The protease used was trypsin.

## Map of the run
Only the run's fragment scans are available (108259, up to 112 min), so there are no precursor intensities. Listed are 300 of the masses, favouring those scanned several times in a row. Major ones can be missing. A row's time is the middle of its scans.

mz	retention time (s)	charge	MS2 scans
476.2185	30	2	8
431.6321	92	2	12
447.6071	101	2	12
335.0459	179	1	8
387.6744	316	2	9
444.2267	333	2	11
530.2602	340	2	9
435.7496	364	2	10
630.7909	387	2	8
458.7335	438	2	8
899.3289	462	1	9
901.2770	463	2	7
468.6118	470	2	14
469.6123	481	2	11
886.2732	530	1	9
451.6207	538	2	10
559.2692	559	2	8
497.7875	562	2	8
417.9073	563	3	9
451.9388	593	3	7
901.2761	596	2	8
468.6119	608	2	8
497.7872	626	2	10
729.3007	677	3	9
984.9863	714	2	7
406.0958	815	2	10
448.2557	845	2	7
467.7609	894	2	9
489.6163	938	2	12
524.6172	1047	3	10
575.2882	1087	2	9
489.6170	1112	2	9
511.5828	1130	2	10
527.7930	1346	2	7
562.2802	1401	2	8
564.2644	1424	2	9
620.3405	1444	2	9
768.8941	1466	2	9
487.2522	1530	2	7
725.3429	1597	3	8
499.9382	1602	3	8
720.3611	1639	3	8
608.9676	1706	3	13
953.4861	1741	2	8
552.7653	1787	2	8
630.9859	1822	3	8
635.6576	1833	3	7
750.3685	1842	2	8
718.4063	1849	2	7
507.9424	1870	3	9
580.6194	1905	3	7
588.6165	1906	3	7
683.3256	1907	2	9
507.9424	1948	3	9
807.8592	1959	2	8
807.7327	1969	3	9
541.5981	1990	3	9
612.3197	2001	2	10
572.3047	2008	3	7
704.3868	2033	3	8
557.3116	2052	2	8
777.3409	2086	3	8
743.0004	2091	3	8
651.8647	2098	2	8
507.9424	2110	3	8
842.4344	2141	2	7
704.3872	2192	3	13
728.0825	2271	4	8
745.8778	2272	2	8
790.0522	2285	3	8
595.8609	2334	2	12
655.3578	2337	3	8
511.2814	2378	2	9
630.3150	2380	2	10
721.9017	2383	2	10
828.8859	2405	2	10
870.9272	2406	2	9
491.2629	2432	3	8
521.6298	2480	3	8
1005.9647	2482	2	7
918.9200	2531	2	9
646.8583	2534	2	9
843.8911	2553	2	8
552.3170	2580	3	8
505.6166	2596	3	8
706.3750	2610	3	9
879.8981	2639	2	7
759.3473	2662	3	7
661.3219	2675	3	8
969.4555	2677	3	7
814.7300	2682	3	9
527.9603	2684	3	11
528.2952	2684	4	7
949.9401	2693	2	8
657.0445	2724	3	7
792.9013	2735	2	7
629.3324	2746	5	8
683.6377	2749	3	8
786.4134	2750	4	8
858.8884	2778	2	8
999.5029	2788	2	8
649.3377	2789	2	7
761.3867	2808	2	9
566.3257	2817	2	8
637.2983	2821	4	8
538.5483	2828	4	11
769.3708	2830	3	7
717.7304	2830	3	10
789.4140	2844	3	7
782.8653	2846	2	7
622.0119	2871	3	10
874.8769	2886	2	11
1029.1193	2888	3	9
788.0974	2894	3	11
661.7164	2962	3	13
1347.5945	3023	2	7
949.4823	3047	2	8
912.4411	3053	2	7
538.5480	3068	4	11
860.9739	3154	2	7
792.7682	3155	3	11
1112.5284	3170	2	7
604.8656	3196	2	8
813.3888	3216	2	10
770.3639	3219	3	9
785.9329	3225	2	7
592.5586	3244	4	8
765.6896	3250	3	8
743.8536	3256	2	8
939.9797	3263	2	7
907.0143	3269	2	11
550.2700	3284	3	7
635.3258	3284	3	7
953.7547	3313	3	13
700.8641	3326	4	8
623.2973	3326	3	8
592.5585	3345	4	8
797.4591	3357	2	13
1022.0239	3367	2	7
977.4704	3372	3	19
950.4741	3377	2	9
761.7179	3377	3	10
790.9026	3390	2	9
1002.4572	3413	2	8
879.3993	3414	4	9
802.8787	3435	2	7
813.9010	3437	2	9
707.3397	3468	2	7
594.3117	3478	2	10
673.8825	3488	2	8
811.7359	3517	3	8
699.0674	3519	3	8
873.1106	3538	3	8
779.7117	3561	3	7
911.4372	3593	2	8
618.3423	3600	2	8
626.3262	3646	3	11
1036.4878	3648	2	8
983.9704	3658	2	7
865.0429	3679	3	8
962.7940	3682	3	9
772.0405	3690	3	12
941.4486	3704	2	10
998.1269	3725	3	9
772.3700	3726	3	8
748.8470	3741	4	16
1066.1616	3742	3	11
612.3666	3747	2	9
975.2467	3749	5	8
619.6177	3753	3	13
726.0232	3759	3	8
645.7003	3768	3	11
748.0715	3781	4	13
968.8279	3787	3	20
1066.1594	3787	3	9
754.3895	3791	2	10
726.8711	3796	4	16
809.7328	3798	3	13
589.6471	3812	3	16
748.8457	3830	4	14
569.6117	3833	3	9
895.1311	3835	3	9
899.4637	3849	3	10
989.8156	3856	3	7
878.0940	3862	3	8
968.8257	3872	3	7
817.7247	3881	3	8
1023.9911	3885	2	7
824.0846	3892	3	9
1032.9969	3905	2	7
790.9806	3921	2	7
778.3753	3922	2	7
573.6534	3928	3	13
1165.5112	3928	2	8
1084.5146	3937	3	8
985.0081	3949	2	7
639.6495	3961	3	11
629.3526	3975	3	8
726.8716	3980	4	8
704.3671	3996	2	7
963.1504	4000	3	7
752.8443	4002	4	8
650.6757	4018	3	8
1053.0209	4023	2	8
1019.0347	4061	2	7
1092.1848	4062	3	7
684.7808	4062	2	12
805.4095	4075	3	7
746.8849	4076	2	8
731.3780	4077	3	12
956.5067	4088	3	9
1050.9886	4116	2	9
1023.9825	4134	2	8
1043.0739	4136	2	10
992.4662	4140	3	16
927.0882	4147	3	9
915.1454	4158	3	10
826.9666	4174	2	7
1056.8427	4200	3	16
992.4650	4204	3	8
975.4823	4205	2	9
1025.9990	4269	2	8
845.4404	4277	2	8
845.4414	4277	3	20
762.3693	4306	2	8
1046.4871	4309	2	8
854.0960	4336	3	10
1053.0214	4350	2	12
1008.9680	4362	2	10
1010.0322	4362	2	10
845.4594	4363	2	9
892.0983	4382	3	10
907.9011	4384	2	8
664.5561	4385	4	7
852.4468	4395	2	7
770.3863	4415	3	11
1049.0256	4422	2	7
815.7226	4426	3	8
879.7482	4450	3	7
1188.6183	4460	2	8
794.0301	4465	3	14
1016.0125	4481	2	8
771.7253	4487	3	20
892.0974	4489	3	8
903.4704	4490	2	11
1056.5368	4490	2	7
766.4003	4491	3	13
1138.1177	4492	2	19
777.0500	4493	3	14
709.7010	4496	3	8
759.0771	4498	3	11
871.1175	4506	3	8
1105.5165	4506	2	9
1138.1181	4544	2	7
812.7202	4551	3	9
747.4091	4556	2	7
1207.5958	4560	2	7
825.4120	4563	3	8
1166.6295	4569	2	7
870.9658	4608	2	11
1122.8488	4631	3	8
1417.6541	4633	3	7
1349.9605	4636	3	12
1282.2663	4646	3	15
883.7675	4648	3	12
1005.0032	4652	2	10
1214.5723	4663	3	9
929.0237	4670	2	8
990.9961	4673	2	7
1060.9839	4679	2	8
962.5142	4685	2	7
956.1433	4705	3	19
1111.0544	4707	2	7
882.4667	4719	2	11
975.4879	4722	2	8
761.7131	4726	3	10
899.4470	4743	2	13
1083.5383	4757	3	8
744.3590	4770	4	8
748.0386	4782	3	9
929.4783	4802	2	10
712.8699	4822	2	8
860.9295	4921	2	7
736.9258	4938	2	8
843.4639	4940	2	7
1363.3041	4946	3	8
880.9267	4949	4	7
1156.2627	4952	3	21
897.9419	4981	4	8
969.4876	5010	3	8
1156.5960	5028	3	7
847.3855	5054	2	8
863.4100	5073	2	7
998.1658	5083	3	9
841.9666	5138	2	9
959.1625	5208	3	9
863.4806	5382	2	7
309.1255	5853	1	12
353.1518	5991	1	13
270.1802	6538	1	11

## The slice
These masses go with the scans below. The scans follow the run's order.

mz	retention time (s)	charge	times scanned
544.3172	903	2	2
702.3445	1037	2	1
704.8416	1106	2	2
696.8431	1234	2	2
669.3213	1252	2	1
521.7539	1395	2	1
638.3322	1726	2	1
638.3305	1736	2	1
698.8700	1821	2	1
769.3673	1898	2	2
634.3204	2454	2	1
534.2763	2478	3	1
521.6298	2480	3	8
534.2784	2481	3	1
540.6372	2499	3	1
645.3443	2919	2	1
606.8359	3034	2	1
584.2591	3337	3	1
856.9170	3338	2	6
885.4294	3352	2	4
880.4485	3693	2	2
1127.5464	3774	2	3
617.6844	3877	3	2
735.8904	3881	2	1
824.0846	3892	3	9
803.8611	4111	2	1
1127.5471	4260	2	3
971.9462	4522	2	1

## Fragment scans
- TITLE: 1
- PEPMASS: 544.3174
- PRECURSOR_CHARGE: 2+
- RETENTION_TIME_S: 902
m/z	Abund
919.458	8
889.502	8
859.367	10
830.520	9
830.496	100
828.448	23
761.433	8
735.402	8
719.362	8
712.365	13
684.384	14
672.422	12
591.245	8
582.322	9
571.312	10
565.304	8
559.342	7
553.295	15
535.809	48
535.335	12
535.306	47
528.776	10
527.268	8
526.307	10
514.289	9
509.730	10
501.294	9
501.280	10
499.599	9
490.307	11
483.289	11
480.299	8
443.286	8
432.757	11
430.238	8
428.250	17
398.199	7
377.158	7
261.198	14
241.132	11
Peak identities: 830.496 -> y8, 535.809 -> prec-NH3 2+, 535.306 -> prec-H2O 2+, 828.448 -> b8, 712.365 -> b7-NH3, 672.422 -> y6, 582.322 -> b6-H2O, 398.199 -> b4-H2O, 559.342 -> y5
Peptide call: EKGTLAEVIK, very likely

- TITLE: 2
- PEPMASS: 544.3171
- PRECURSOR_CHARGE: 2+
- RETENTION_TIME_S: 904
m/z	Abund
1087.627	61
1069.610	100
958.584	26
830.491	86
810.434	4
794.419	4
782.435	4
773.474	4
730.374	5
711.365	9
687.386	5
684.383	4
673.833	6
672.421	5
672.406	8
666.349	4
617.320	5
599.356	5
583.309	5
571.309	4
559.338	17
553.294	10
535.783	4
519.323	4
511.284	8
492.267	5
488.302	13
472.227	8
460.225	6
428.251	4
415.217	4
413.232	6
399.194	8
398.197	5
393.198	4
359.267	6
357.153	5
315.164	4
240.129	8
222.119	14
The same precursor as scan 1 and at about the same time. Recurring here: scan 1's y5, y6 and y8.
Peak identities: 830.491 -> y8, 1087.627 -> prec, 958.584 -> y9, 559.338 -> y5, 488.302 -> y4, 711.365 -> b7-H2O, 240.129 -> b2-H2O, 511.284 -> b5-H2O, 359.267 -> y3, 398.197 -> b4-H2O, 583.309 -> b6-NH3, 672.421 -> y6, 773.474 -> y7, 415.217 -> int(TLAE), 810.434 -> b8-H2O, 315.164 -> b3
Peptide call: EKGTLAEVIK, near certain

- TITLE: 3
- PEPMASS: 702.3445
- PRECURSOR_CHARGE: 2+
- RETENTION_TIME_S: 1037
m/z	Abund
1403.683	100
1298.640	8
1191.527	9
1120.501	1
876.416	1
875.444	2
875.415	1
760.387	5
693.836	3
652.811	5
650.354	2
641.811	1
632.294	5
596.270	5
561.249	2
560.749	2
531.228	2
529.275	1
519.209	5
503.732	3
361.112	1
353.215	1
Peak identities: 1403.683 -> prec, 1191.527 -> y10, 760.387 -> y6, 652.811 -> y11 2+, 632.294 -> y5, 519.209 -> y4, 596.270 -> y10 2+, 693.836 -> prec-NH3 2+, 503.732 -> y8 2+, 561.249 -> y9 2+ M+1, 560.749 -> y9 2+, 1120.501 -> y9, 361.112 -> int(NMD), 876.416 -> y7 M+1, 875.415 -> y7, 529.275 -> b5
Peptide call: VLANMDKIDNDR, near certain

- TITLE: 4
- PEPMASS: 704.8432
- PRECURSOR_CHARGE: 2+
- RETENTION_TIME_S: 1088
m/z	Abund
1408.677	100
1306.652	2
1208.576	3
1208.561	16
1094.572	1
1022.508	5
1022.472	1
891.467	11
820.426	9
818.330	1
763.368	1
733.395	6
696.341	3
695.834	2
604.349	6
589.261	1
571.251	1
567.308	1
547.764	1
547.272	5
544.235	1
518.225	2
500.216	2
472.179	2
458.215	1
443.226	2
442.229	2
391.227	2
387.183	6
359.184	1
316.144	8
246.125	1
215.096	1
Peak identities: 1408.677 -> prec, 316.144 -> b3, 604.349 -> y5, 387.183 -> b4, 733.395 -> y6, 1022.508 -> y9, 547.272 -> y10 2+, 1208.576 -> y11, 696.341 -> prec-NH3 2+, 391.227 -> y3, 695.834 -> prec-H2O 2+
Peptide call: TVDAM(+15.99)AAEGRPFK, likely; TVDAMAAEGRP(+15.99)FK, long shot

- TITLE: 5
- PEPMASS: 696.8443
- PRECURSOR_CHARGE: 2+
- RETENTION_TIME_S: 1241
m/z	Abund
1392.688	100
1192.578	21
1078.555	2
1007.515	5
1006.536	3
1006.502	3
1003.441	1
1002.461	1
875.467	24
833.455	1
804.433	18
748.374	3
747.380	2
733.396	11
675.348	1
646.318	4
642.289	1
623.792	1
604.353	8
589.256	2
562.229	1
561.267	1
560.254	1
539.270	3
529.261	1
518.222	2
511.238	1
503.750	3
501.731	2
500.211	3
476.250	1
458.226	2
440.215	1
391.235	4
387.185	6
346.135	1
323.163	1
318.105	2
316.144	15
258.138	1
Peak identities: 1392.688 -> prec, 875.467 -> y8, 1192.578 -> y11, 804.433 -> y7, 316.144 -> b3, 733.396 -> y6, 604.353 -> y5, 387.185 -> b4, 391.235 -> y3, 646.318 -> y12 2+, 503.750 -> y9 2+, 1006.502 -> y9, 500.211 -> b5-H2O, 539.270 -> y10 2+, 501.731 -> b10 2+, 589.256 -> b6, 518.222 -> b5, 1002.461 -> b10, 642.289 -> b7-H2O, 561.267 -> a6, 623.792 -> b12 2+
Peptide call: TVDAMAAEGRPFK, near certain

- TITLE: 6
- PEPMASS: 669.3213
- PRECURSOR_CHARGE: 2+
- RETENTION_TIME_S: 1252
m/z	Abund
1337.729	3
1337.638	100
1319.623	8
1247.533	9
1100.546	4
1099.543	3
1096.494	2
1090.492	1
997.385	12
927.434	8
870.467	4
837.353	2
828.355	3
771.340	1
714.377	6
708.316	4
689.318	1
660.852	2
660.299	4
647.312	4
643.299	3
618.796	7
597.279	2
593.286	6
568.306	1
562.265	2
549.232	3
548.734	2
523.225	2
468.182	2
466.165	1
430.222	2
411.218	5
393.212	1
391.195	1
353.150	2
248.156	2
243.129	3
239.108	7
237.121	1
Peak identities: 1337.638 -> prec, 927.434 -> b9, 239.108 -> b2, 618.796 -> y11 2+, 714.377 -> y6, 411.218 -> y3, 1100.546 -> y10 M+1, 870.467 -> y8, 828.355 -> b8, 1099.543 -> y10, 248.156 -> y2, 353.150 -> b3, 468.182 -> b4, 1090.492 -> b10, 771.340 -> b7, 393.212 -> y3-H2O
Peptide call: THNDGVFGVYTK, near certain

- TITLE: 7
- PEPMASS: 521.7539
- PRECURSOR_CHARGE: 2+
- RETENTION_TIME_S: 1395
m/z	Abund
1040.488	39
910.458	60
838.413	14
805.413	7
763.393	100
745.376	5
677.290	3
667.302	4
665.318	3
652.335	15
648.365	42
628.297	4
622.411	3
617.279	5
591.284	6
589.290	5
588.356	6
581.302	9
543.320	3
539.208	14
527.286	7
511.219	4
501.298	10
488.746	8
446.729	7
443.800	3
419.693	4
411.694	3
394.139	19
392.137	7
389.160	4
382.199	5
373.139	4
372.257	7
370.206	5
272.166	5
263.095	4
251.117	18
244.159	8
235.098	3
Peak identities: 763.393 -> y6, 910.458 -> y7, 648.365 -> y5, 394.139 -> b3, 251.117 -> a2, 539.208 -> int(FDFE), 501.298 -> y4, 372.257 -> y3, 446.729 -> y7-H2O 2+, 745.376 -> y6-H2O, 382.199 -> y6 2+
Peptide call: MFDFEKPK at M+1, near certain

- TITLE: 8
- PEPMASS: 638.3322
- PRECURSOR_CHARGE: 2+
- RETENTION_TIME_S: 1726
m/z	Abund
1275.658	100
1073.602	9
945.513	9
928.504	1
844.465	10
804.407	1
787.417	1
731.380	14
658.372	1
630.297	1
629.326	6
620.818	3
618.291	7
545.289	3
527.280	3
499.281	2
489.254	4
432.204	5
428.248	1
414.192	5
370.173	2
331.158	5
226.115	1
Peak identities: 1275.658 -> prec, 731.380 -> y5, 844.465 -> y6, 1073.602 -> y8, 945.513 -> y7, 618.291 -> y4, 629.326 -> prec-H2O 2+, 331.158 -> b3, 414.192 -> b4-H2O, 432.204 -> b4, 489.254 -> y3, 545.289 -> b5, 527.280 -> b5-H2O, 787.417 -> b7, 658.372 -> b6
Peptide call: SDKTILEQWR, near certain

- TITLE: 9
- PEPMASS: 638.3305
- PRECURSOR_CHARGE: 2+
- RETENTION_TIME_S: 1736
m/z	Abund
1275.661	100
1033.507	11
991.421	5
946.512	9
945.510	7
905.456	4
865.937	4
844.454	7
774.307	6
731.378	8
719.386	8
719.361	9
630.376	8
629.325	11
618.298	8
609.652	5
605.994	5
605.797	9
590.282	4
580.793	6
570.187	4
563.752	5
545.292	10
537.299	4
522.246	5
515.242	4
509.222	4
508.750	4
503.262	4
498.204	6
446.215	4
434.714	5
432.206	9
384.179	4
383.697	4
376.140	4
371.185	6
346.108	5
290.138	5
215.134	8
Same precursor as scan 8 and at about the same time. Shared peaks include scan 8's b4, b5, y4, y5, y6 and y7.
Peak identities: 1275.661 -> prec, 629.325 -> prec-H2O 2+, 545.292 -> b5, 432.206 -> b4, 731.378 -> y5, 618.298 -> y4, 844.454 -> y6, 945.510 -> y7, 537.299 -> y8 2+
Peptide call: SDKTILEQWR, near certain

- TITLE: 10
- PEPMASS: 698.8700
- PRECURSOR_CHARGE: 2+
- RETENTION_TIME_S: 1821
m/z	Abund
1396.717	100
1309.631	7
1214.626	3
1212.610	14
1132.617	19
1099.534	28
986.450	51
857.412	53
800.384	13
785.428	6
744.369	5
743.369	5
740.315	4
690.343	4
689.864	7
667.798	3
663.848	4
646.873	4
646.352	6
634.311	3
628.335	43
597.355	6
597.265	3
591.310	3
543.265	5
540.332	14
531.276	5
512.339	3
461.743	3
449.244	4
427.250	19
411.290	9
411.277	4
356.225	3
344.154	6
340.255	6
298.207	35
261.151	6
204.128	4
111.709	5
Peak identities: 857.412 -> y9, 986.450 -> y10, 628.335 -> y6, 298.207 -> b3, 1099.534 -> y11, 1212.610 -> y12, 540.332 -> b5, 800.384 -> y8, 411.290 -> b4, 689.864 -> prec-H2O 2+, 597.355 -> b6, 261.151 -> y2, 340.255 -> int(LIL), 531.276 -> y5, 743.369 -> y7, 690.343 -> prec-NH3 2+, 512.339 -> a5
Peptide call: ALILEGGDPNGVNK, near certain

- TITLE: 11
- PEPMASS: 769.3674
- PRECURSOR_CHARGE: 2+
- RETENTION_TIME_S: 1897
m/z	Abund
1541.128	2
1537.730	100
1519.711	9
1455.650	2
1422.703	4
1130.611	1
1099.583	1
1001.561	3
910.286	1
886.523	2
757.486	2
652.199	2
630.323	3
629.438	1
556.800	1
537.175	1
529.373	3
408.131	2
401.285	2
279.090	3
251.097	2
Peak identities: 1537.730 -> prec, 1422.703 -> y11, 1001.561 -> y8, 630.323 -> y10 2+, 279.090 -> b2, 529.373 -> y4, 401.285 -> y3, 757.486 -> y6, 251.097 -> a2, 408.131 -> b3, 652.199 -> b5, 886.523 -> y7, 910.286 -> b7, 556.800 -> y9-H2O 2+, 537.175 -> b4, 1130.611 -> y9
Peptide call: DYEEDEEVKIIR, near certain

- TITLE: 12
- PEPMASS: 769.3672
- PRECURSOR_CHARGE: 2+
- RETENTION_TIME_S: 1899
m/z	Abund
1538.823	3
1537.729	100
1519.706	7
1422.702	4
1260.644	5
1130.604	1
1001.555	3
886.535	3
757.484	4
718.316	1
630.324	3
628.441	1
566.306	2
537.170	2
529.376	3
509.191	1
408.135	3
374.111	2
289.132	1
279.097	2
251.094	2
The same precursor as scan 11 and at about the same time. Shared peaks include that scan's b4, y4, y6, y7, y8, y9, y10 2+ and y11.
Peak identities: 1537.729 -> prec, 757.484 -> y6, 1422.702 -> y11, 529.376 -> y4, 886.535 -> y7, 408.135 -> b3, 630.324 -> y10 2+, 1001.555 -> y8, 537.170 -> b4, 279.097 -> b2, 628.441 -> y5, 1130.604 -> y9
Peptide call: DYEEDEEVKIIR, near certain

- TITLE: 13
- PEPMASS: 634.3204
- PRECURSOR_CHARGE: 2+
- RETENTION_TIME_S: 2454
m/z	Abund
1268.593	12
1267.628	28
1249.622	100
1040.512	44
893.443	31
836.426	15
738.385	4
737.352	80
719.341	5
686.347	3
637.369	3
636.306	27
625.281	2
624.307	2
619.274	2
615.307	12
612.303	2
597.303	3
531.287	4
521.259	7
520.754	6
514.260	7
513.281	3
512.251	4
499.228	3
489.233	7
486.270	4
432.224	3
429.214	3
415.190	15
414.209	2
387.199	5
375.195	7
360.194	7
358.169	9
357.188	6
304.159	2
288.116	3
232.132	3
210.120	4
Peak identities: 737.352 -> y6, 1040.512 -> y9, 893.443 -> y8, 1267.628 -> prec, 636.306 -> y5, 415.190 -> b4-NH3, 836.426 -> y7, 615.307 -> b6-NH3, 358.169 -> b3-NH3, 489.233 -> y4, 360.194 -> y3, 514.260 -> b5-NH3, 521.259 -> y9 2+ M+1, 375.195 -> b3, 357.188 -> b3-H2O, 520.754 -> y9 2+, 719.341 -> y6-H2O, 531.287 -> b5, 210.120 -> b2-H2O, 512.251 -> y9-NH3 2+, 513.281 -> b5-H2O, 432.224 -> b4, 619.274 -> y5-NH3, 414.209 -> b4-H2O
Peptide call: QVFGVTFEQGR, near certain

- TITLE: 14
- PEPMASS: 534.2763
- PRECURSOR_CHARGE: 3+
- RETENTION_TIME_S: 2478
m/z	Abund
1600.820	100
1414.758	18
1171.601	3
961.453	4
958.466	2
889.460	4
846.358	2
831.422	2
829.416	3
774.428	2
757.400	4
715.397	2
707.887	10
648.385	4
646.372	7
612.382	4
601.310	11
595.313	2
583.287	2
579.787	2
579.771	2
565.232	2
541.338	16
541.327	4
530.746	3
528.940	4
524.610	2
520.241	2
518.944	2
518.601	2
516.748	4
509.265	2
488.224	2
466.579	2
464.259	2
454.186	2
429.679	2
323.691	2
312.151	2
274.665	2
Peak identities: 1600.820 -> prec, 1414.758 -> y13, 541.338 -> y5, 707.887 -> y13 2+, 612.382 -> y6, 530.746 -> b10 2+, 1171.601 -> y11-H2O, 595.313 -> y11 2+, 429.679 -> b8-H2O 2+, 509.265 -> b5
Peptide call: GEPKPELSLAPVAVR with a calcium ion in place of two protons (+37.947 Da) (unlocalised), toss-up

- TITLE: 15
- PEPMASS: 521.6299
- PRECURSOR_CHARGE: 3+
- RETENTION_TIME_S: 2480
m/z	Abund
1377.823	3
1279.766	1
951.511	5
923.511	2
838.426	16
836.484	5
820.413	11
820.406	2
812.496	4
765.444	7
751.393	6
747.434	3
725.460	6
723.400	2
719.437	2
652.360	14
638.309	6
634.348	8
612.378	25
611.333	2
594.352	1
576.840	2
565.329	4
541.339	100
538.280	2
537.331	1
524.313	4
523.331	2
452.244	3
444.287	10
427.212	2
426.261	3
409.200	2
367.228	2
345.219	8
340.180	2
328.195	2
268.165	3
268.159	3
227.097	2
Peak identities: 541.339 -> y5, 612.378 -> y6, 838.426 -> b8, 652.360 -> int(PKPELS), 820.413 -> b8-H2O, 444.287 -> y4, 345.219 -> y3, 751.393 -> b7, 725.460 -> y7, 638.309 -> b6, 951.511 -> b9, 565.329 -> int(PKPEL), 524.313 -> y5-NH3, 812.496 -> y8, 452.244 -> int(EPKP), 268.165 -> int(APV), 611.333 -> int(PELSLA), 367.228 -> int(PVAV), 723.400 -> a7, 923.511 -> a9, 328.195 -> y3-NH3, 1279.766 -> y12
Peptide call: GEPKPELSLAPVAVR, near certain

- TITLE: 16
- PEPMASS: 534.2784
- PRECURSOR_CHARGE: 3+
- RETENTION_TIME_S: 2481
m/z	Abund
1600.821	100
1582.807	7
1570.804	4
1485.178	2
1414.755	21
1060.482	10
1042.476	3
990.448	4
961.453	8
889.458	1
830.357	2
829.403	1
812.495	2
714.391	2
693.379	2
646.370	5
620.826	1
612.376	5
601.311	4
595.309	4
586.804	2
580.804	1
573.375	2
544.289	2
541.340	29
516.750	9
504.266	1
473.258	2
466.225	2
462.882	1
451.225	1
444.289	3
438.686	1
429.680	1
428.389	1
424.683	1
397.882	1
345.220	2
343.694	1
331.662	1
Relative to scan 15, this peptide measures about 37.95 Da heavier. Shared peaks include scan 15's y3, y4, y5, y6 and y8.
Peak identities: 1600.821 -> prec, 541.340 -> y5, 1414.755 -> y13, 1060.482 -> b10, 612.376 -> y6, 595.309 -> y11 2+, 1042.476 -> b10-H2O, 444.289 -> y4, 345.220 -> y3, 586.804 -> y11-NH3 2+, 812.495 -> y8, 429.680 -> b8-H2O 2+, 438.686 -> b8 2+
Peptide call: GEPKPELSLAPVAVR + a calcium ion in place of two protons (+37.947 Da) (site open), very likely

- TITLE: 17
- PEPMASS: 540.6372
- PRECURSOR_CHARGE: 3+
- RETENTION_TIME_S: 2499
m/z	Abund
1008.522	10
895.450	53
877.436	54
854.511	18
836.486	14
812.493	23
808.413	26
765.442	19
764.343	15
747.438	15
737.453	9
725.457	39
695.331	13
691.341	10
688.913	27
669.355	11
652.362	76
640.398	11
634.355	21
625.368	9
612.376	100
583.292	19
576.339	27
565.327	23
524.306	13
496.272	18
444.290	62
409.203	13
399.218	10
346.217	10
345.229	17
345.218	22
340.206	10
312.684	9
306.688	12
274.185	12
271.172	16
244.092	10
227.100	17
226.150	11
Against scan 15, this peptide measures about 57.02 Da heavier. The peaks in common include scan 15's y4, y6, y7 and y8. Shifted by that mass: that scan's b6 to 695.331, b7 to 808.413, b8 to 895.450, b9 to 1008.522.
Peak identities: 612.376 -> y6, 652.362 -> int(PKPELS), 444.290 -> y4, 877.436 -> b8-H2O, 895.450 -> b8, 725.457 -> y7, 576.339 -> y11 2+, 688.913 -> y13 2+, 808.413 -> b7, 812.493 -> y8, 565.327 -> int(PKPEL), 345.229 -> y3, 227.100 -> int(EP), 271.172 -> y5 2+, 695.331 -> b6, 524.306 -> y5-NH3, 306.688 -> y6 2+, 274.185 -> y2, 640.398 -> y12 2+, 244.092 -> b2, 1008.522 -> b9
Peptide call: (+57.02)-GEPKPELSLAPVAVR, toss-up; GE(+57.02)PKPELSLAPVAVR, long shot

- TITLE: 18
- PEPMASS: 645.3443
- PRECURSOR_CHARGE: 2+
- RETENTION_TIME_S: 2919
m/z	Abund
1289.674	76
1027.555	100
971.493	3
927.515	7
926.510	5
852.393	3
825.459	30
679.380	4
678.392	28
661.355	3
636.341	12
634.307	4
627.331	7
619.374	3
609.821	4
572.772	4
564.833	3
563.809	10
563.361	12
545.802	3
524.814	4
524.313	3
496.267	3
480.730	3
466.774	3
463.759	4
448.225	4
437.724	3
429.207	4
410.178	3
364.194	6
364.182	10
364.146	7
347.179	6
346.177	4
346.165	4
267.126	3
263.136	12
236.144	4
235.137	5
Peak identities: 1027.555 -> y8, 825.459 -> y6, 678.392 -> y5, 263.136 -> b2, 563.361 -> y4, 636.341 -> prec-H2O 2+, 364.182 -> b3, 563.809 -> y9 2+, 926.510 -> y7, 346.177 -> b3-H2O, 463.759 -> y7 2+, 661.355 -> y5-NH3
Peptide call: YVTTFDFLKR, near certain

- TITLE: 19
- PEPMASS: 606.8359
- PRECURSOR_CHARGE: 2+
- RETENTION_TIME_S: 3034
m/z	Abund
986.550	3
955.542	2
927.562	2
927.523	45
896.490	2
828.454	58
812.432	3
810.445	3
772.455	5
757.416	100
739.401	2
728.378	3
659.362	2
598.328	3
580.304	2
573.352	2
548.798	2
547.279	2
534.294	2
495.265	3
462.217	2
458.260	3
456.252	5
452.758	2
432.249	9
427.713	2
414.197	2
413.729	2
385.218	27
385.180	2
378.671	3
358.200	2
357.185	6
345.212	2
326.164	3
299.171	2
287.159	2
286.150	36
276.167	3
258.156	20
Peak identities: 757.416 -> y7, 828.454 -> y8, 927.523 -> y9, 286.150 -> b2, 385.218 -> b3, 258.156 -> a2, 432.249 -> y4, 357.185 -> int(WVA), 456.252 -> b4, 598.328 -> prec-NH3 2+, 810.445 -> y8-H2O, 548.798 -> y10-NH3 2+, 547.279 -> y5, 739.401 -> y7-H2O
Peptide call: VWVAPLDSVAR, near certain

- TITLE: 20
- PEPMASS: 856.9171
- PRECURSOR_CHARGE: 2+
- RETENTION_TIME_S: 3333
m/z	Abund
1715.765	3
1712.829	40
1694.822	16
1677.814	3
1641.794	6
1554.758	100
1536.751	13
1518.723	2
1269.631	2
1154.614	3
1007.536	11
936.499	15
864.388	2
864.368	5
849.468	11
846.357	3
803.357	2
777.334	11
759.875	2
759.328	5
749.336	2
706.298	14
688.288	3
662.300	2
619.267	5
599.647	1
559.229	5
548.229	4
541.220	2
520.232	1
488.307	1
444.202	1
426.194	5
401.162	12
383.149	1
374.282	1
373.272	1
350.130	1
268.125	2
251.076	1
Peak identities: 1554.758 -> y14, 1712.829 -> prec, 936.499 -> y8, 706.298 -> b7, 1536.751 -> y14-H2O, 401.162 -> int(PTSD), 1007.536 -> y9, 849.468 -> y7, 777.334 -> b8, 1641.794 -> y15, 426.194 -> b5-H2O, 619.267 -> int(PTSDFA), 864.368 -> b9, 559.229 -> b6, 759.328 -> b8-H2O, 548.229 -> int(PTSDF), 688.288 -> b7-H2O, 846.357 -> b9-H2O, 1154.614 -> y10, 541.220 -> b6-H2O, 1269.631 -> y11, 488.307 -> y4, 350.130 -> int(SDF), 444.202 -> b5
Peptide call: ASPTSDFASPTYDLIK, near certain

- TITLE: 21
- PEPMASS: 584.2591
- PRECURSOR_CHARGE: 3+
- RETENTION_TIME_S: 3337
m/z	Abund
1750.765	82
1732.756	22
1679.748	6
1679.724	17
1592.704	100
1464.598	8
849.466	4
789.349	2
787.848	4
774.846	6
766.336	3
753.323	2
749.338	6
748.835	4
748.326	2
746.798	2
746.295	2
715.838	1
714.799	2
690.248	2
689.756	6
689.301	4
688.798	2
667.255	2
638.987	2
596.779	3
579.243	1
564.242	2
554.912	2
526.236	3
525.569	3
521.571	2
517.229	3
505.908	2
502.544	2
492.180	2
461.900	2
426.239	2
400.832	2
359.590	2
Peak identities: none
Peptide call: no peptide assigned

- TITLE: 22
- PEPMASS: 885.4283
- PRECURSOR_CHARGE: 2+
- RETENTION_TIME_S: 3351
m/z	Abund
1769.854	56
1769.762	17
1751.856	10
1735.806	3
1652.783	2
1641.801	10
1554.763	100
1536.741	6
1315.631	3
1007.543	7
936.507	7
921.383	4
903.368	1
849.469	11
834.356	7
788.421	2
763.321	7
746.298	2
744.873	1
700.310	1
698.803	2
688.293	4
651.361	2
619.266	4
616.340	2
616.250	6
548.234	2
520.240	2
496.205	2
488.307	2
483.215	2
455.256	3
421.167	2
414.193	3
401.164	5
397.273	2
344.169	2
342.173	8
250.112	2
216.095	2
Compared with scan 20, this peptide measures about 57.02 Da heavier. Recurring here: scan 20's y4, y7, y8, y9, y14 and y15. Moved by the same mass: that scan's b6 to 616.250, b7 to 763.321, b8 to 834.356, b9 to 921.383.
Peak identities: 1554.763 -> y14, 1769.854 -> prec, 849.469 -> y7, 1641.801 -> y15, 834.356 -> b8, 936.507 -> y8, 1007.543 -> y9, 763.321 -> b7, 616.250 -> b6, 1536.741 -> y14-H2O, 401.164 -> int(PTSD), 921.383 -> b9, 619.266 -> int(PTSDFA), 414.193 -> b4, 216.095 -> b2, 651.361 -> y5, 483.215 -> b5-H2O, 488.307 -> y4, 548.234 -> int(PTSDF), 421.167 -> int(SDFA), 903.368 -> b9-H2O
Peptide call: (+57.02)-ASPTSDFASPTYDLIK, very likely

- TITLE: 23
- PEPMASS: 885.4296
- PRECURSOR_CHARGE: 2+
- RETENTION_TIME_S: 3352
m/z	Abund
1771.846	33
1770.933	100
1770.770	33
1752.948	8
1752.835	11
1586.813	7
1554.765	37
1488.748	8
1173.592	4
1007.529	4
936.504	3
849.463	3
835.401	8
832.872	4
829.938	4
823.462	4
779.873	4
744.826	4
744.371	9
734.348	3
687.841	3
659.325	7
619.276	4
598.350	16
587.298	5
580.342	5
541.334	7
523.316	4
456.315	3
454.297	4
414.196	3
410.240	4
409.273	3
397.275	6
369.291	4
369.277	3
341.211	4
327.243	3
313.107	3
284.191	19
Peak identities: 1554.765 -> y14, 1007.529 -> y9, 414.196 -> b4, 936.504 -> y8, 849.463 -> y7
Peptide call: (+57.02)-ASPTSDFASPTYDLIK, toss-up

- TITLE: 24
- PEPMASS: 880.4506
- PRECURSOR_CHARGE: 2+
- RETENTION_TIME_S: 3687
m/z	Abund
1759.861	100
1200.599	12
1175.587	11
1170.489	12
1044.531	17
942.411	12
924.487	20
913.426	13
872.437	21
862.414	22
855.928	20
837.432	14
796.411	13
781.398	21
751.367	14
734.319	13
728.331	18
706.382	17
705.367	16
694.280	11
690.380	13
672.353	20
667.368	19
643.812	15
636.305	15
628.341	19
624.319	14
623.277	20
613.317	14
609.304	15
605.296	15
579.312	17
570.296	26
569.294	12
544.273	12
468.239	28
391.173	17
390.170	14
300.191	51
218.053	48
Peak identities: none
Peptide call: not identified

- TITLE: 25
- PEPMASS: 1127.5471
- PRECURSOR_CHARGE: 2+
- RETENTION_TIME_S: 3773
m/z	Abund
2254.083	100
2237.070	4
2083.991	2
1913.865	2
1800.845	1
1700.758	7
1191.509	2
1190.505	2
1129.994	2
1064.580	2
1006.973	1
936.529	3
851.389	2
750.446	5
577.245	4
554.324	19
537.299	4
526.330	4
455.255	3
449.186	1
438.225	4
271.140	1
Peak identities: 2254.083 -> prec, 554.324 -> b6, 1700.758 -> y13, 750.446 -> b8, 438.225 -> b5-NH3, 537.299 -> b6-NH3, 526.330 -> a6, 577.245 -> y4, 936.529 -> b9, 455.255 -> b5, 1064.580 -> b10, 1913.865 -> y15, 1191.509 -> y9 M+1, 2083.991 -> y17, 1190.505 -> y9, 1006.973 -> y16 2+, 449.186 -> y3
Peptide call: GIAVNVPVWQPENC(+57.02)IQC(+57.02)NR, near certain

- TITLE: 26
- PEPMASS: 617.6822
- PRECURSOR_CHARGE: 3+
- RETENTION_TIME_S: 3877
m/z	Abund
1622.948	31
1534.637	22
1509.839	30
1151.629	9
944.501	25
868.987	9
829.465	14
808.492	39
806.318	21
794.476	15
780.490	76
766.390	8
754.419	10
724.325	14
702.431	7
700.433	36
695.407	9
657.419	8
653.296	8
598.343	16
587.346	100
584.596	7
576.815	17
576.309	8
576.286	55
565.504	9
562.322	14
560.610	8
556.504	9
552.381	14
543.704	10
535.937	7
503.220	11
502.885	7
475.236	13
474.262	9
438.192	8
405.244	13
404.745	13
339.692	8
Peak identities: 587.346 -> y5, 780.490 -> a7, 808.492 -> b7, 700.433 -> y6, 1622.948 -> y14, 1509.839 -> y13, 944.501 -> y8, 598.343 -> b5, 829.465 -> y7, 405.244 -> b7 2+ M+1, 404.745 -> b7 2+, 474.262 -> y4, 1151.629 -> b10, 695.407 -> b6, 339.692 -> b6-NH3 2+, 576.309 -> b10 2+
Peptide call: VELKQPIVDEIINNVK, near certain

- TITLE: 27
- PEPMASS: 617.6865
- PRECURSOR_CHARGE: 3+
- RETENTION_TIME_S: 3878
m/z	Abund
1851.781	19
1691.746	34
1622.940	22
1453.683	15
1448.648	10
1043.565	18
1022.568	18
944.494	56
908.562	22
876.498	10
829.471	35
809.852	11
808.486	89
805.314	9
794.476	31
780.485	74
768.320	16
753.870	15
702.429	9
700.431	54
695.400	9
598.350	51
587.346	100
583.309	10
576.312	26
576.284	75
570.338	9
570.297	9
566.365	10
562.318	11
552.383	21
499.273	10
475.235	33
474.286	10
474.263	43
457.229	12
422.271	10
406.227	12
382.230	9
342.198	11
Same precursor as scan 26 and at about the same time. Recurring here: that scan's b7, b10 2+, y4, y5, y6, y7, y8 and y14.
Peak identities: 587.346 -> y5, 808.486 -> b7, 944.494 -> y8, 700.431 -> y6, 598.350 -> b5, 474.263 -> y4, 829.471 -> y7, 576.312 -> b10 2+, 1622.940 -> y14, 1022.568 -> b9, 1043.565 -> y9, 457.229 -> y4-NH3, 406.227 -> y7-H2O 2+, 342.198 -> b3, 876.498 -> y15 2+, 695.400 -> b6
Peptide call: VELKQPIVDEIINNVK, near certain

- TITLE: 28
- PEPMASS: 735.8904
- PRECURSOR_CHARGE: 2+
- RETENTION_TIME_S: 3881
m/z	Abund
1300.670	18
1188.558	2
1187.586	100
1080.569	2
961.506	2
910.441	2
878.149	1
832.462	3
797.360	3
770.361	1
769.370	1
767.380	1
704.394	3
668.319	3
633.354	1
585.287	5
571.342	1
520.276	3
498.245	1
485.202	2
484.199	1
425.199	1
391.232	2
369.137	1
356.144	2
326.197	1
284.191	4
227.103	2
Peak identities: 1187.586 -> y10, 1300.670 -> y11, 585.287 -> y10-H2O 2+, 284.191 -> b3, 832.462 -> y7, 668.319 -> int(PEEQAI), 520.276 -> y4, 704.394 -> y6, 961.506 -> y8, 391.232 -> y3, 227.103 -> int(PE), 356.144 -> int(PEE), 1080.569 -> b10, 633.354 -> y5, 484.199 -> int(PEEQ), 767.380 -> b7
Peptide call: GIIPEEQAIELMK, near certain

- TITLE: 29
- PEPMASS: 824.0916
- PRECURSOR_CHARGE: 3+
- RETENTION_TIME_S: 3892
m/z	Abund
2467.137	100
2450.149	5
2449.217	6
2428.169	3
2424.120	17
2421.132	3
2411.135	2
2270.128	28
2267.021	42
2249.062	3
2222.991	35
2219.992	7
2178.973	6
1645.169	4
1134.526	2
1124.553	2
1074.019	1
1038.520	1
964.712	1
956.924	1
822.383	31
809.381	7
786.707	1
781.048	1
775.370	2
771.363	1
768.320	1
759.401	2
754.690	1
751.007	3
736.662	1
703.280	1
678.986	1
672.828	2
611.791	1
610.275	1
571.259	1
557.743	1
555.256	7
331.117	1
Peak identities: none
Peptide call: unassigned

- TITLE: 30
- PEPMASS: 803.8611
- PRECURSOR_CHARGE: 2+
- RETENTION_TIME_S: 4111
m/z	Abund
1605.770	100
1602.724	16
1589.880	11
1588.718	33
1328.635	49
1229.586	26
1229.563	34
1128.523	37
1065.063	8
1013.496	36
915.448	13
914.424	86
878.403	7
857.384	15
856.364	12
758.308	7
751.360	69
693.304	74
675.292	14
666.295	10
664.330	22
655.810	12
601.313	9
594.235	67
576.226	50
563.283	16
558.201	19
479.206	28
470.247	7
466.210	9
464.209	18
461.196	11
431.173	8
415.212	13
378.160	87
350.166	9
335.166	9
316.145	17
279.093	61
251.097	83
Peak identities: 378.160 -> b3, 914.424 -> y8, 251.097 -> a2, 693.304 -> b6, 751.360 -> y7, 594.235 -> b5, 279.093 -> b2, 576.226 -> b5-H2O, 1328.635 -> y12, 1128.523 -> y10, 1013.496 -> y9, 1229.563 -> y11, 479.206 -> b4, 664.330 -> y6, 464.209 -> y4, 563.283 -> y5, 675.292 -> b6-H2O, 415.212 -> int(VTDV), 655.810 -> y12-H2O 2+, 856.364 -> b7, 461.196 -> b4-H2O, 335.166 -> y3, 350.166 -> a3
Peptide call: DYVTDVYSTVEGMK, near certain

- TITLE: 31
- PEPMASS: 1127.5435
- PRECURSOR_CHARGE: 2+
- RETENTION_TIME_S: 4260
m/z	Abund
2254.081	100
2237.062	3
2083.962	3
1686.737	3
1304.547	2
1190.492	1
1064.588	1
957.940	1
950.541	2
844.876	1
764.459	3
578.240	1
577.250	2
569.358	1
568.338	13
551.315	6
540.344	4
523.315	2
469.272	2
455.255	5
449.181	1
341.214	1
The same precursor as scan 25, but 8 min later. Shared peaks include scan 25's b5, b10, y3, y4, y9 and y17.
Peak identities: 455.255 -> b5, 2083.962 -> y17, 577.250 -> y4, 449.181 -> y3, 1064.588 -> b10, 1190.492 -> y9, 341.214 -> b4
Peptide call: GIAVNVPVWQPENC(+57.02)IQC(+57.02)NR, very likely

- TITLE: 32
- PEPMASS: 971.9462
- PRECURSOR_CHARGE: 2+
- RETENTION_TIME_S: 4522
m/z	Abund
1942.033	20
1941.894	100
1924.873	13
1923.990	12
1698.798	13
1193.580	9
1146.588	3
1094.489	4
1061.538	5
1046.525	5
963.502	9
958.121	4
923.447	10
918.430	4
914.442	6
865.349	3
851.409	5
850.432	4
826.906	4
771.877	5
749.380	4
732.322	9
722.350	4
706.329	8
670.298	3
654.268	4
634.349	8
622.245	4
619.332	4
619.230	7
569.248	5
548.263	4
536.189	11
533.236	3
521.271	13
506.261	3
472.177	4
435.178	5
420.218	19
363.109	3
Peak identities: 420.218 -> y3, 521.271 -> y4, 1698.798 -> y15, 536.189 -> b5, 1193.580 -> y10, 732.322 -> b7-H2O, 963.502 -> y8, 634.349 -> y5, 619.230 -> b6-H2O, 914.442 -> y16 2+, 850.432 -> y7, 749.380 -> y6, 865.349 -> b8
Peptide call: DEAGYTIDDLTDITWSK, near certain

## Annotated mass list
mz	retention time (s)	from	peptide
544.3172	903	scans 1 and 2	EKGTLAEVIK
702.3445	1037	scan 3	VLANMDKIDNDR
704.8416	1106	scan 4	TVDAM(+15.99)AAEGRPFK (site uncertain)
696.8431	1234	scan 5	TVDAMAAEGRPFK
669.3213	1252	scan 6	THNDGVFGVYTK
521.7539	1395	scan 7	MFDFEKPK at M+1
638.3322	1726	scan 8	SDKTILEQWR
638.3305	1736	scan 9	SDKTILEQWR
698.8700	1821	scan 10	ALILEGGDPNGVNK
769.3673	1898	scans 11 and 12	DYEEDEEVKIIR
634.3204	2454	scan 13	QVFGVTFEQGR
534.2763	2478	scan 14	GEPKPELSLAPVAVR and a calcium ion in place of two protons (+37.947 Da), position not fixed by the fragments (only a guess)
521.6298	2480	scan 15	GEPKPELSLAPVAVR
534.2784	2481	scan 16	GEPKPELSLAPVAVR with a calcium ion in place of two protons (+37.947 Da) (unlocalised)
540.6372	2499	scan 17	(+57.02)-GEPKPELSLAPVAVR (uncertain)
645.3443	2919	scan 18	YVTTFDFLKR
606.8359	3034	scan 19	VWVAPLDSVAR
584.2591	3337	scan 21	not assigned
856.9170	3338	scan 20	ASPTSDFASPTYDLIK
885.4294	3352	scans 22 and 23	(+57.02)-ASPTSDFASPTYDLIK
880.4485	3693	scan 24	not assigned
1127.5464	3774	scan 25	GIAVNVPVWQPENC(+57.02)IQC(+57.02)NR
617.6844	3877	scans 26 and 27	VELKQPIVDEIINNVK
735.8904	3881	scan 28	GIIPEEQAIELMK
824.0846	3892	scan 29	not assigned
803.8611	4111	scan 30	DYVTDVYSTVEGMK
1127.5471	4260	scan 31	GIAVNVPVWQPENC(+57.02)IQC(+57.02)NR
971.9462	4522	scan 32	DEAGYTIDDLTDITWSK